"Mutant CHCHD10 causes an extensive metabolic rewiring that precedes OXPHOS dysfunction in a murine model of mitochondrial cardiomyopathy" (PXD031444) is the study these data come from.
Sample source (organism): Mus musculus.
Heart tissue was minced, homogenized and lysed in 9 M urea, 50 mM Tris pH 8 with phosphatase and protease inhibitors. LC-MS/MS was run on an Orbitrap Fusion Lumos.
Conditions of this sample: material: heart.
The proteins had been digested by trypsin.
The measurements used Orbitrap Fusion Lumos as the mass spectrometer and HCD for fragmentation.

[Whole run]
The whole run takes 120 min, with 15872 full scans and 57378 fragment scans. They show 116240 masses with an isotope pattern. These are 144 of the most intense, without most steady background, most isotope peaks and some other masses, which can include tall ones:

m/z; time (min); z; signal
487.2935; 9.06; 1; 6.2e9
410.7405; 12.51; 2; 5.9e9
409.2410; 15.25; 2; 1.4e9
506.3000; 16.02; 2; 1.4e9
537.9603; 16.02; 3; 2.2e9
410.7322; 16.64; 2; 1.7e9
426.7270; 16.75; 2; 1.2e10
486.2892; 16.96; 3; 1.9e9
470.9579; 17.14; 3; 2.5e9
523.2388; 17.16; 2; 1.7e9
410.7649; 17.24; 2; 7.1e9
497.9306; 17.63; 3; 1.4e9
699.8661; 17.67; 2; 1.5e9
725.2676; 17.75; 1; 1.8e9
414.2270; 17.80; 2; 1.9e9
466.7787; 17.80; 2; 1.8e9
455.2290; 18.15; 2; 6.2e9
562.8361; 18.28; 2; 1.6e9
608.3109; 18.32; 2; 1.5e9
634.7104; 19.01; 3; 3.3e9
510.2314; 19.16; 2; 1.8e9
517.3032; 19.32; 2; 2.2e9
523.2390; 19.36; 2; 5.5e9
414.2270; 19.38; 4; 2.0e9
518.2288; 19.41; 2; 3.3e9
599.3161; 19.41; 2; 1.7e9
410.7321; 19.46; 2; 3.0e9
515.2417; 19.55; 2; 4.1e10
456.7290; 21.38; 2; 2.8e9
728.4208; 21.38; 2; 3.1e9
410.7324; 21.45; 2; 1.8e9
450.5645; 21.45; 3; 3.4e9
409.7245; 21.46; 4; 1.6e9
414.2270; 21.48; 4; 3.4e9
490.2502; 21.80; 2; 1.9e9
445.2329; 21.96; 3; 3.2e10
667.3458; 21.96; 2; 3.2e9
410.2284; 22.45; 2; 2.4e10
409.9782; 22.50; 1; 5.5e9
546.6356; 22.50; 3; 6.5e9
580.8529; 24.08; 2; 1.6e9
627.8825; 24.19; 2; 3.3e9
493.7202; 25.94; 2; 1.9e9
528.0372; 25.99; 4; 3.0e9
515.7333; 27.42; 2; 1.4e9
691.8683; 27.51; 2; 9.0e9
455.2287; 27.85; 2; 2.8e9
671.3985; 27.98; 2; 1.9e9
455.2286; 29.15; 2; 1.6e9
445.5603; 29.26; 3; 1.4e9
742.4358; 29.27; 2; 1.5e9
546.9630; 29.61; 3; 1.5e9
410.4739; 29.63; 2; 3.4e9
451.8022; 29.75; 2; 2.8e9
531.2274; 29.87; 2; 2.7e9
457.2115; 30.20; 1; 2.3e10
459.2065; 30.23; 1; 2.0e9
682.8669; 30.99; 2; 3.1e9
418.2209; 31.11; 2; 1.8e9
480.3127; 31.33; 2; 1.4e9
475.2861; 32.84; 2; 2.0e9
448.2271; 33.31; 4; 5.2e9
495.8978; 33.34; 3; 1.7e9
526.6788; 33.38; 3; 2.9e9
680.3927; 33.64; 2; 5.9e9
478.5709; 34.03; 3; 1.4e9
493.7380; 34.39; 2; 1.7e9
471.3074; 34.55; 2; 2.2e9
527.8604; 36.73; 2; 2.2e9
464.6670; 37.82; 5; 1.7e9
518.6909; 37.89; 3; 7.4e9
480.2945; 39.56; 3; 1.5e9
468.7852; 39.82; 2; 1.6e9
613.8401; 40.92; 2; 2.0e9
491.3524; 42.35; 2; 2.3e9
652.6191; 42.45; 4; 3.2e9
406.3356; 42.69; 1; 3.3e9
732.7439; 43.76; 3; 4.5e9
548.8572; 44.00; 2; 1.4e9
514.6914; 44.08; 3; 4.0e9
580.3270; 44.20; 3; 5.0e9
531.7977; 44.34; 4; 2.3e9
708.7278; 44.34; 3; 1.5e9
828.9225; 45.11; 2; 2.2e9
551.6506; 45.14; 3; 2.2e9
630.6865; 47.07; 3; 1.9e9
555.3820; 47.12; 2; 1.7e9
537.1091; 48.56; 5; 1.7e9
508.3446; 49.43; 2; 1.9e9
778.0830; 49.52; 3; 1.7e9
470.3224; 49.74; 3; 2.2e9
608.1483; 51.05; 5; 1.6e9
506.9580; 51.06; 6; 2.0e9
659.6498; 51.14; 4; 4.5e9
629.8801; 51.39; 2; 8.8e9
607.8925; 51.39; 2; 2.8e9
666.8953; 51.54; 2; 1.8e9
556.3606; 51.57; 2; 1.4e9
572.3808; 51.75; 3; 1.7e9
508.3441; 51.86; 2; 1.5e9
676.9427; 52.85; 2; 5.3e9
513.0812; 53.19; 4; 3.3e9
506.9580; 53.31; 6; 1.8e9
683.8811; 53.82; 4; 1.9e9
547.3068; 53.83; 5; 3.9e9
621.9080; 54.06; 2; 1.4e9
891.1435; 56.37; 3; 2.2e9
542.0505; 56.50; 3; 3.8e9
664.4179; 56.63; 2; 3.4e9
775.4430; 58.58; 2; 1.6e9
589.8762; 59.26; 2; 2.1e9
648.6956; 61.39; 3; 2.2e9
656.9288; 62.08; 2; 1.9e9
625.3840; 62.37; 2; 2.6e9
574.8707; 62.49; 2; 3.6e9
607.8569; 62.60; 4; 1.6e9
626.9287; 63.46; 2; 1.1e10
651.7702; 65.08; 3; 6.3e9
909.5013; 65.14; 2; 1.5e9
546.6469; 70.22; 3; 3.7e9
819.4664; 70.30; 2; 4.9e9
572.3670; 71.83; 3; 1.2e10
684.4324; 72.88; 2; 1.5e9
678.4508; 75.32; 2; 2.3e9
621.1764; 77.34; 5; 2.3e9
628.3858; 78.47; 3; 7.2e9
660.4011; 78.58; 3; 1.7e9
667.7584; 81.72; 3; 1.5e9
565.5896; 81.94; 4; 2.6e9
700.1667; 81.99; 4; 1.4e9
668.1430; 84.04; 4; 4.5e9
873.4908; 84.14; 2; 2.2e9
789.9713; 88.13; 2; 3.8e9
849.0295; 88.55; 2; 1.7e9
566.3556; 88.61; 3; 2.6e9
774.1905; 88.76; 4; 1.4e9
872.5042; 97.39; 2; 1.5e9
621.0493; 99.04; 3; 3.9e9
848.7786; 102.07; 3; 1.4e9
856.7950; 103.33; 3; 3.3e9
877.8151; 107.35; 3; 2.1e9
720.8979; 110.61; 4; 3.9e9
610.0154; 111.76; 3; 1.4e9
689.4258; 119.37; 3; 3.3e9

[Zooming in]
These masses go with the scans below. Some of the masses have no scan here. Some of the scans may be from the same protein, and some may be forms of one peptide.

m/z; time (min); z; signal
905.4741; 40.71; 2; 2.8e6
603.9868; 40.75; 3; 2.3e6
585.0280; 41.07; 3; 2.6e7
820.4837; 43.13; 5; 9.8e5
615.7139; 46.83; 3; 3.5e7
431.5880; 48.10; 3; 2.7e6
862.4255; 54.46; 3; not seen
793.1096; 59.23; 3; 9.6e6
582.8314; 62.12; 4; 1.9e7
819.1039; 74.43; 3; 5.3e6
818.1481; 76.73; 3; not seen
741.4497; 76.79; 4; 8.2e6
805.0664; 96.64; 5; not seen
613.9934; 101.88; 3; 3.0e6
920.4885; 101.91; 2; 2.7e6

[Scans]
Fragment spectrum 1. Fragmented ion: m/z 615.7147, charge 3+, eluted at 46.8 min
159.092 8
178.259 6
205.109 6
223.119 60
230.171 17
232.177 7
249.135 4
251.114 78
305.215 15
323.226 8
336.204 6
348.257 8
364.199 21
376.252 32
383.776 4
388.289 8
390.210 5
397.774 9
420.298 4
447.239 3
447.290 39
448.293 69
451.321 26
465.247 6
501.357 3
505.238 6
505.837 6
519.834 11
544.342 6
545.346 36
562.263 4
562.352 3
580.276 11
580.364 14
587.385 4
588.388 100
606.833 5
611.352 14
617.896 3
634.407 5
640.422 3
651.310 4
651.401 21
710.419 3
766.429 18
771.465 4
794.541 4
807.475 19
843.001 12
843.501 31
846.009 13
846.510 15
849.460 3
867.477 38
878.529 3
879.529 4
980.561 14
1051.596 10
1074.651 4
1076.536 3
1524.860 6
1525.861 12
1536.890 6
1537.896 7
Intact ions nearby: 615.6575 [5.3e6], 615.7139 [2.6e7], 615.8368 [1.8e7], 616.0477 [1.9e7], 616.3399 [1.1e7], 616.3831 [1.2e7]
Peptide matches:
* [TMTpro]-GK[TMTpro]PFPVC[Carbamidomethyl]K[TMTpro] (0.90)
From: Titin (Ttn, A2ASS6)
Identified fragments: y1 = 451.321; y2 = 611.352; y3 = 710.419; y4 = 807.475; y6 = 1051.596; b2 = 794.541; b2++ = 397.774; b4++ = 519.834; b6++ = 617.896; whole tag = 305.215

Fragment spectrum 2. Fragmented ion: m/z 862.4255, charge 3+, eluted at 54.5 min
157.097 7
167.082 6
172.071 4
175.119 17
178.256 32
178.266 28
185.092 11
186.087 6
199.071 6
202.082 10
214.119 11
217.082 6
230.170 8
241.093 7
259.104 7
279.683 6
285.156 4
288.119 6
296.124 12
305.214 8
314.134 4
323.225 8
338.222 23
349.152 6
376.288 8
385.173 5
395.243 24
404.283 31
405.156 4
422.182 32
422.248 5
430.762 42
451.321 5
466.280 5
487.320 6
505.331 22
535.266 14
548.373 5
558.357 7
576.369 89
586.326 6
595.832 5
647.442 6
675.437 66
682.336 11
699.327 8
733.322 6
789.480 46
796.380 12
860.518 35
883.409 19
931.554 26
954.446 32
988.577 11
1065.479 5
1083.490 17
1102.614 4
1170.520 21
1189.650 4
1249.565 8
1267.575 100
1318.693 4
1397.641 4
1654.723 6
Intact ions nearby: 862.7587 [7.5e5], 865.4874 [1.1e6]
Peptide matches:
* [TMTpro]-VTAVNAAGNSEPSEASNFISC[Carbamidomethyl]R (0.99)
From: Titin (Ttn, A2ASS6)
Identified fragments: y1 = 175.119; y3 = 422.182; y4 = 535.266; y5 = 682.336; y6 = 796.380; y7 = 883.409; y8 = 954.446; y9 = 1083.490; y10 = 1170.520; y11 = 1267.575; y15 = 1654.723; b1 = 404.283; b2 = 505.331; b3 = 576.369; b4 = 675.437; b5 = 789.480; b6 = 860.518; b7 = 931.554; b8 = 988.577; b9 = 1102.614; b10 = 1189.650; b11 = 1318.693; y3-NH3 = 405.156; y9-H2O = 1065.479; y11-H2O = 1249.565; y13-H2O++ = 733.322; b2-H2O = 487.320; b3-H2O = 558.357; a1 = 376.288; a3 = 548.373; a4 = 647.442; internal PS-CO = 157.097; internal PS-H2O = 167.082; internal GN = 172.071; internal PS = 185.092; internal NA = 186.087; internal SE-H2O = 199.071; internal NS = 202.082; internal VN = 214.119; internal SE = 217.082; internal GNS-H2O = 241.093; internal GNS = 259.104; internal AVN = 285.156; internal SEA = 288.119; internal SEP-H2O = 296.124; internal SEP = 314.134; internal SNF = 349.152; internal PSEA = 385.173; whole tag = 305.214

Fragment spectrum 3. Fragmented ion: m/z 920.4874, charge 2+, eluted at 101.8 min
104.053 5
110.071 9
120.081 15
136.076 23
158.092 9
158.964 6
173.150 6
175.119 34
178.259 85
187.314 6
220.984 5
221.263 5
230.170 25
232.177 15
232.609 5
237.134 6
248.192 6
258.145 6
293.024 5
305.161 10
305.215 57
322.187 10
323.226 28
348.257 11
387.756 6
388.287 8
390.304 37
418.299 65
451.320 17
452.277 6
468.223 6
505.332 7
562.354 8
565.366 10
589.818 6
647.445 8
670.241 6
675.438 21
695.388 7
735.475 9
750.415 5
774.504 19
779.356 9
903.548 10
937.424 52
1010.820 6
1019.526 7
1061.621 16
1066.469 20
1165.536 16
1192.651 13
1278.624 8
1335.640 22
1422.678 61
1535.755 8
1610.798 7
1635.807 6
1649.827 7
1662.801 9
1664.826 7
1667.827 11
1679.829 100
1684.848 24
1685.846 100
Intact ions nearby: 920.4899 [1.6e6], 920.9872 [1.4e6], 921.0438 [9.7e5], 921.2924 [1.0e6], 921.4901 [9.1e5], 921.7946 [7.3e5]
Peptide matches:
* [TMTpro]-ISGLVEGTMYYFR (0.99)
From: Titin (Ttn, A2ASS6)
Identified fragments: y1 = 175.119; y2 = 322.187; y5 = 779.356; y7 = 937.424; y8 = 1066.469; y9 = 1165.536; y10 = 1278.624; y11 = 1335.640; y12 = 1422.678; b1 = 418.299; b2 = 505.332; b3 = 562.354; b4 = 675.438; b5 = 774.504; b6 = 903.548; b8 = 1061.621; b9 = 1192.651; y1-NH3 = 158.092; y2-NH3 = 305.161; y3-NH3 = 468.223; a1 = 390.304; a4 = 647.445; internal SGL = 258.145; imm M = 104.053; imm F = 120.081; imm Y = 136.076; whole tag = 305.215

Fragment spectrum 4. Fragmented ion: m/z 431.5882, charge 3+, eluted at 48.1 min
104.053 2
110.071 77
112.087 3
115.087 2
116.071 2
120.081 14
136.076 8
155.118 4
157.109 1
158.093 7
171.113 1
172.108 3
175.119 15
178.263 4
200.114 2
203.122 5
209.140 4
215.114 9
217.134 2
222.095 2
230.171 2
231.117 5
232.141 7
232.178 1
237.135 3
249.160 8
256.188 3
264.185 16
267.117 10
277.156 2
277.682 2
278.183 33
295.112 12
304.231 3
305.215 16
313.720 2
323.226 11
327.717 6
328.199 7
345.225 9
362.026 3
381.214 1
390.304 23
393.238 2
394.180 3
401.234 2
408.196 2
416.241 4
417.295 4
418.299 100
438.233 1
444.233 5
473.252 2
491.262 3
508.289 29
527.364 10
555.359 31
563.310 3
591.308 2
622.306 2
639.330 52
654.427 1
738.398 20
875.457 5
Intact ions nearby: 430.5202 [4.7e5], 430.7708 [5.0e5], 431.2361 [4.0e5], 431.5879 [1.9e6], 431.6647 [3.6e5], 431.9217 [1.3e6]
Peptide matches:
* [TMTpro]-LHVMYIGR (0.99)
From: Titin (Ttn, A2ASS6)
Identified fragments: y1 = 175.119; y2 = 232.141; y3 = 345.225; y4 = 508.289; y5 = 639.330; y6 = 738.398; y7 = 875.457; y7++ = 438.233; b1 = 418.299; b2 = 555.359; b2++ = 278.183; b3 = 654.427; b3++ = 327.717; b4++ = 393.238; y1-H2O = 157.109; y1-NH3 = 158.093; y2-NH3 = 215.114; y3-NH3 = 328.199; y4-NH3 = 491.262; y5-NH3 = 622.306; a1 = 390.304; a2 = 527.364; internal IG = 171.113; internal VM-CO = 203.122; internal HV-CO = 209.140; internal VM = 231.117; internal HV = 237.135; internal YI-CO = 249.160; internal MY-CO = 267.117; internal YI = 277.156; internal MY = 295.112; internal VMY = 394.180; internal MYI = 408.196; imm M = 104.053; imm H = 110.071; imm R-NH3 = 112.087; imm Y = 136.076; whole tag = 305.215

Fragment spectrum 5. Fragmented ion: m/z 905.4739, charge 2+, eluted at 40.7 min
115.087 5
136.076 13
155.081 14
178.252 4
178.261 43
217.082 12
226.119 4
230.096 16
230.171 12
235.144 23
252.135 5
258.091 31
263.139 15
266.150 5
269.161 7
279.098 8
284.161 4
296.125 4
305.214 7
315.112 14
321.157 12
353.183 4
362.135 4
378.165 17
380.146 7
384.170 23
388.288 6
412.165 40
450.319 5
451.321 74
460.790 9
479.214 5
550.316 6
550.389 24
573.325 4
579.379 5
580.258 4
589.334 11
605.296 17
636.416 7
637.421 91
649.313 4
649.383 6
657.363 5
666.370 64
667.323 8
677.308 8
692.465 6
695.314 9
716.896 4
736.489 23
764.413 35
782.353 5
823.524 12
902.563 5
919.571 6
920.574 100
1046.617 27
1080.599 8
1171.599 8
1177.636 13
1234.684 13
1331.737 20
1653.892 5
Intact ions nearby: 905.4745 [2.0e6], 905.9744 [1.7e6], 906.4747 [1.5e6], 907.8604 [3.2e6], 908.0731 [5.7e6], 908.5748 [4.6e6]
Peptide matches:
* VYDTPGPC[Carbamidomethyl]PSVSVK[TMTpro] (0.99)
From: Titin (Ttn, A2ASS6)
Identified fragments: y1 = 451.321; y2 = 550.389; y3 = 637.421; y4 = 736.489; y5 = 823.524; y6 = 920.574; y7 = 1080.599; y8++ = 589.334; y9 = 1234.684; y10 = 1331.737; y10++ = 666.370; y11++ = 716.896; b2 = 263.139; b3 = 378.165; b4 = 479.214; y6-H2O = 902.563; y10-H2O++ = 657.363; a2 = 235.144; internal PG = 155.081; internal DT = 217.082; internal PC[Carbamidomethyl]-CO = 230.096; internal PGP = 252.135; internal PC[Carbamidomethyl] = 258.091; internal PSV-H2O = 266.150; internal YD = 279.098; internal PSV = 284.161; internal GPC[Carbamidomethyl] = 315.112; internal TPGP = 353.183; internal YDT-H2O = 362.135; internal YDT = 380.146; internal PGPC[Carbamidomethyl] = 412.165; imm Y = 136.076; whole tag = 305.214

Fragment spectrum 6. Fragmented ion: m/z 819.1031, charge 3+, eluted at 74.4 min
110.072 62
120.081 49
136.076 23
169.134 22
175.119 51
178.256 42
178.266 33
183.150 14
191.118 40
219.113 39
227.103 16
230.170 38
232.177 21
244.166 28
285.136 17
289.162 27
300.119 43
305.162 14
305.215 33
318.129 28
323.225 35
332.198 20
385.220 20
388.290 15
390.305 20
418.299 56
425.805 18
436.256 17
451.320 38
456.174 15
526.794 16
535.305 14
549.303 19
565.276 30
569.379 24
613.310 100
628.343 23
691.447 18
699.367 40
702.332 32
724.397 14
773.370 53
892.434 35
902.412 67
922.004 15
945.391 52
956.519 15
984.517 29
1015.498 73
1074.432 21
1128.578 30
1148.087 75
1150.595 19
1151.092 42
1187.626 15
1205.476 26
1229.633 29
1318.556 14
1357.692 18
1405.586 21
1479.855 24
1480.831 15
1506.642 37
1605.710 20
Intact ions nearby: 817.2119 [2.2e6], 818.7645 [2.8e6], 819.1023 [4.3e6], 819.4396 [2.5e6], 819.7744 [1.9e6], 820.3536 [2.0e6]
Peptide matches:
* [TMTpro]-LK[TMTpro]VTSLMEGC[Carbamidomethyl]DYQFR (0.99)
From: Titin (Ttn, A2ASS6)
Identified fragments: y1 = 175.119; y4 = 613.310; y7 = 945.391; y8 = 1074.432; y9 = 1205.476; y10 = 1318.556; y11 = 1405.586; y12 = 1506.642; y13 = 1605.710; b1 = 418.299; b2++ = 425.805; b5++ = 569.379; b7++ = 691.447; b11++ = 922.004; y2-NH3 = 305.162; a1 = 390.305; imm F = 120.081; imm Y = 136.076; whole tag = 305.215

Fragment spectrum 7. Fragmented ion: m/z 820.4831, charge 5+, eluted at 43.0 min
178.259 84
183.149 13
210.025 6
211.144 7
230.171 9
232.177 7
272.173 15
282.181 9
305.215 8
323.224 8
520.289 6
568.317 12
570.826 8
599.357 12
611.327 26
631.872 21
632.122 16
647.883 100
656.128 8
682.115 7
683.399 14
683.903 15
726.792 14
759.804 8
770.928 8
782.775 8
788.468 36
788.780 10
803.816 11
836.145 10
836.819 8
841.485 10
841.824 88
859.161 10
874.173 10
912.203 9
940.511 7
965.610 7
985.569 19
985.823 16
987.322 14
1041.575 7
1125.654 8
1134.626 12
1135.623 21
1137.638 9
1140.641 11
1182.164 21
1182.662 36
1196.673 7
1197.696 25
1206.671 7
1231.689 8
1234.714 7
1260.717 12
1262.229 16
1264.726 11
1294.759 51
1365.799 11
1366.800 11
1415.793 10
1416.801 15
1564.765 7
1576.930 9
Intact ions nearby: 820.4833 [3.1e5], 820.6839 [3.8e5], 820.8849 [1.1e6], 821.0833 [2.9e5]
Peptide matches:
* [TMTpro]-GTGK[TMTpro]PSRPSK[TMTpro]PTVAMDPIAPPGK[TMTpro]PQNPR (0.90)
From: Titin (Ttn, A2ASS6)
Identified fragments: y2 = 272.173; y5 = 611.327; y8 = 1197.696; y8++ = 599.357; y9 = 1294.759; y9++ = 647.883; y10 = 1365.799; y10++ = 683.399; y12++ = 788.468; b14+++ = 759.804; b16++ = 1262.229; b16+++ = 841.824; b17+++ = 874.173; prec+++ = 1366.800; internal PIA = 282.181; whole tag = 305.215; y10++ M+1 = 683.903

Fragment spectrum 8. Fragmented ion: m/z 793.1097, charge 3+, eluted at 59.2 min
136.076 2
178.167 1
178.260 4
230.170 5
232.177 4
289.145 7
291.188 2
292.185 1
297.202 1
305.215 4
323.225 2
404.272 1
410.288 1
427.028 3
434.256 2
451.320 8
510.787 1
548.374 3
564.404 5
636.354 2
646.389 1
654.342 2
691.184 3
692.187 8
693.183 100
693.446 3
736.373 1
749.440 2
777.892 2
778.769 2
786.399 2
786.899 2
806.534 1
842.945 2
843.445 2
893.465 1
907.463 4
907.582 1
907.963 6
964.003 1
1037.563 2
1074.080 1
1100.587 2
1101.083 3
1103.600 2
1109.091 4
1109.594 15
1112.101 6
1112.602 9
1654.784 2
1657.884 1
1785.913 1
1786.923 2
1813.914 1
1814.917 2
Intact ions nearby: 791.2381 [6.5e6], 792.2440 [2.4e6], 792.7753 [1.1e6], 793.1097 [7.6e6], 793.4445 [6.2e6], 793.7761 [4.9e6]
Peptide matches:
* [TMTpro]-ETTIRDTGEYTLELK[TMTpro] (0.99)
From: Titin (Ttn, A2ASS6)
Identified fragments: y1 = 451.320; y2 = 564.404; y3 = 693.446; y4 = 806.534; y5 = 907.582; b1 = 434.256; b3 = 636.354; b4 = 749.440; b6++ = 510.787; b9++ = 654.342; b11++ = 786.399; b12++ = 842.945; b13 = 1813.914; b13++ = 907.463; b14++ = 964.003; b7-H2O = 1103.600; b11-NH3++ = 777.892; a13 = 1785.913; imm Y = 136.076; whole tag = 305.215; b11++ M+1 = 786.899; b12++ M+1 = 843.445; b13++ M+1 = 907.963; a13 M+1 = 1786.923; b13 M+1 = 1814.917

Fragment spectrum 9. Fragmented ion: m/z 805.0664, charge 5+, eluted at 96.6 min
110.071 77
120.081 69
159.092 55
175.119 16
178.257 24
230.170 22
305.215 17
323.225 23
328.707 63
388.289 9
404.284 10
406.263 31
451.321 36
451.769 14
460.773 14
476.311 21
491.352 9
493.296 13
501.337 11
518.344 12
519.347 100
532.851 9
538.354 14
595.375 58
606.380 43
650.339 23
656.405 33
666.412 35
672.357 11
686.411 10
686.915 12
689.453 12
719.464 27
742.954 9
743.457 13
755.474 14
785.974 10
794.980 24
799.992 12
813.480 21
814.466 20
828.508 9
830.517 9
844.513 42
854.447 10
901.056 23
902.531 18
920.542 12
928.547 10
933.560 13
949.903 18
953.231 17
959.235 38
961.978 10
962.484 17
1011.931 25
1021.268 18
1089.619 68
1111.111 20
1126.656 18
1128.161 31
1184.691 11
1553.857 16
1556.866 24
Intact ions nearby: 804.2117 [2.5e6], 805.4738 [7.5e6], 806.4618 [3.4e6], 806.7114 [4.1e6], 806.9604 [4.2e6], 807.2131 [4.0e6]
Peptide matches:
* [TMTpro]-TIHVPAGRPIELVIPITGRPPPTASWFFAGSK[TMTpro] (0.90)
From: Titin (Ttn, A2ASS6)
Identified fragments: y1 = 451.321; y2 = 538.354; y3 = 595.375; y4 = 666.412; y5 = 813.480; y18++ = 1111.111; y28+++ = 1089.619; b1 = 406.263; b2 = 519.347; b3 = 656.405; b3++ = 328.707; b4 = 755.474; b12++ = 794.980; b13++ = 844.513; b14++ = 901.056; b25+++ = 959.235; b26+++ = 1021.268; b2-H2O = 501.337; b12-H2O++ = 785.974; a2 = 491.352; imm H = 110.071; imm F = 120.081; imm W = 159.092; whole tag = 305.215

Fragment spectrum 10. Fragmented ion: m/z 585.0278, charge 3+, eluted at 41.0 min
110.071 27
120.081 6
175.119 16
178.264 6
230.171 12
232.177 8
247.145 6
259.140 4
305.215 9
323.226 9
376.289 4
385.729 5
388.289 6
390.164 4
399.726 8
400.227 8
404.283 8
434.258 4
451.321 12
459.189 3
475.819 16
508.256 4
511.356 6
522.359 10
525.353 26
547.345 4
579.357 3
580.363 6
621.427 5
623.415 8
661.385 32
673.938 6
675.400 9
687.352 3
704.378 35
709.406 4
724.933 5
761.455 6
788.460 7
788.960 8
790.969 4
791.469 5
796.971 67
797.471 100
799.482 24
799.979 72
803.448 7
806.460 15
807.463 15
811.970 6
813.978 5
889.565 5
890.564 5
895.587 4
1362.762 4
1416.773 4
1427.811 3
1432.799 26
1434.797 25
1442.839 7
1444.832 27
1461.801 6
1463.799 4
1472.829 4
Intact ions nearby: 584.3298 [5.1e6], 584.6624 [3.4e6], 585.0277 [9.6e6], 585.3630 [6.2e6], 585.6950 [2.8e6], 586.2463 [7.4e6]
Peptide matches:
* [TMTpro]-VNK[TMTpro]VPVTMTR (0.99)
From: Titin (Ttn, A2ASS6)
Identified fragments: y1 = 175.119; y4 = 508.256; y6 = 704.378; y7 = 803.448; y9++ = 675.400; b1 = 404.283; b3++ = 475.819; b4++ = 525.353; b6++ = 623.415; b7++ = 673.938; y2-NH3 = 259.140; y6-NH3 = 687.352; a1 = 376.289; prec-NH3+++ = 579.357; whole tag = 305.215

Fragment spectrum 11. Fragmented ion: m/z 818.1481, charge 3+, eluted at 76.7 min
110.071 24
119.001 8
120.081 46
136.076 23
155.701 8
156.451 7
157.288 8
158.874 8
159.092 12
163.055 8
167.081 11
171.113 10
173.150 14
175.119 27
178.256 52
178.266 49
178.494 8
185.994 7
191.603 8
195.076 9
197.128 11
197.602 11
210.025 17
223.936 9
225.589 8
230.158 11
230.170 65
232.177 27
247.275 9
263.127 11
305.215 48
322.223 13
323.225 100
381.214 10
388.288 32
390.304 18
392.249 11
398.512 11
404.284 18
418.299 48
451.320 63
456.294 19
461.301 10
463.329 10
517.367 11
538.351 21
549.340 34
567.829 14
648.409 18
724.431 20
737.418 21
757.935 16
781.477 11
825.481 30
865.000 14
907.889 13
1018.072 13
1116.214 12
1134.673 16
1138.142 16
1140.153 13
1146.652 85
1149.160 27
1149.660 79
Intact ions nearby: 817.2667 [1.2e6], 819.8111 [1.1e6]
Peptide matches:
* [TMTpro]-LMVSVSGRPSPVITWSK[TMTpro] (0.99)
From: Titin (Ttn, A2ASS6)
Identified fragments: y1 = 451.320; y2 = 538.351; y3 = 724.431; y4 = 825.481; y16++ = 1018.072; b1 = 418.299; b2 = 549.340; b3 = 648.409; b8 = 1134.673; b8++ = 567.829; b12++ = 757.935; b14++ = 865.000; a1 = 390.304; internal PSPV = 381.214; imm W = 159.092; whole tag = 305.215

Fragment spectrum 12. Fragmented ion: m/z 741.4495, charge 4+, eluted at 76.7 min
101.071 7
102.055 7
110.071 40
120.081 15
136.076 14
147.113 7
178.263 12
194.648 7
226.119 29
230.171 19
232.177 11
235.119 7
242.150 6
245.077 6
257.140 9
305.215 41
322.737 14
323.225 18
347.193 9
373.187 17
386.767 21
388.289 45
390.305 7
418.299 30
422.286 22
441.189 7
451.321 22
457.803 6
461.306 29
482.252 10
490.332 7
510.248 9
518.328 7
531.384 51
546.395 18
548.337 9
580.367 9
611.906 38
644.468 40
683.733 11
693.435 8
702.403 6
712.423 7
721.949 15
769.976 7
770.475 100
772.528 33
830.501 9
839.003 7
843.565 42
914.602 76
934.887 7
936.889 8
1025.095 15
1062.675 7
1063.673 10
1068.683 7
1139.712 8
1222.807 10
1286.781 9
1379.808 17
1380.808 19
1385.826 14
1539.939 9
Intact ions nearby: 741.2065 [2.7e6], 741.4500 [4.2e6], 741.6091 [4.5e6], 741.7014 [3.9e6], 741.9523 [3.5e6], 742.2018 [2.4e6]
Peptide matches:
* [TMTpro]-LLLQAAPQFHPGYPLK[TMTpro]EK[TMTpro] (0.99)
From: Titin (Ttn, A2ASS6)
Identified fragments: y1 = 451.321; y2 = 580.367; y5 = 1222.807; y5++ = 611.906; y6++ = 693.435; y7++ = 721.949; y8 = 1539.939; y8++ = 770.475; y9++ = 839.003; y12++ = 1025.095; y12+++ = 683.733; b1 = 418.299; b2 = 531.384; b3 = 644.468; b4 = 772.528; b5 = 843.565; b6 = 914.602; b8 = 1139.712; b9 = 1286.781; b10++ = 712.423; a1 = 390.305; internal PQ = 226.119; internal HP = 235.119; internal LQ = 242.150; internal PQF = 373.187; internal PQFH = 510.248; internal LK[TMTpro] = 546.395; imm Q = 101.071; imm E = 102.055; imm H = 110.071; imm F = 120.081; imm Y = 136.076; whole tag = 305.215

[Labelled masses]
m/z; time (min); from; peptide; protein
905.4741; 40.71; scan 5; VYDTPGPC[Carbamidomethyl]PSVSVK[TMTpro]; Ttn
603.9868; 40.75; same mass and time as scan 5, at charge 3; VYDTPGPC[Carbamidomethyl]PSVSVK[TMTpro]; Ttn
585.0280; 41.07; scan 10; [TMTpro]-VNK[TMTpro]VPVTMTR; Ttn
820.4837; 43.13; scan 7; [TMTpro]-GTGK[TMTpro]PSRPSK[TMTpro]PTVAMDPIAPPGK[TMTpro]PQNPR; Ttn
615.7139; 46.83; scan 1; [TMTpro]-GK[TMTpro]PFPVC[Carbamidomethyl]K[TMTpro]; Ttn
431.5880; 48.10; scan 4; [TMTpro]-LHVMYIGR; Ttn
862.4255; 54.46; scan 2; [TMTpro]-VTAVNAAGNSEPSEASNFISC[Carbamidomethyl]R; Ttn
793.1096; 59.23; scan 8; [TMTpro]-ETTIRDTGEYTLELK[TMTpro]; Ttn
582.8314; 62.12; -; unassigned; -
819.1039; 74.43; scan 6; [TMTpro]-LK[TMTpro]VTSLMEGC[Carbamidomethyl]DYQFR; Ttn
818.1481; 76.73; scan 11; [TMTpro]-LMVSVSGRPSPVITWSK[TMTpro]; Ttn
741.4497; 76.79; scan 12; [TMTpro]-LLLQAAPQFHPGYPLK[TMTpro]EK[TMTpro]; Ttn
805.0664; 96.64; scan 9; [TMTpro]-TIHVPAGRPIELVIPITGRPPPTASWFFAGSK[TMTpro]; Ttn
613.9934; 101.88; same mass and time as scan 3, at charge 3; [TMTpro]-ISGLVEGTMYYFR; Ttn
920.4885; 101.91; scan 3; [TMTpro]-ISGLVEGTMYYFR; Ttn

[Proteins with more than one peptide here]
- Scans 1, 2, 3, 4, 5, 6, 7, 8, 9, 10, 11 and 12: 12 peptides of Titin (Ttn, A2ASS6). These scans cover residues 31089-31125, 31255-31271, 31323-31336, 31387-31399, 31536-31567, 31589-31603, 31770-31779, 31802-31829, 31951-31958, 32409-32426 and 32437-32444 of its 35213 residues.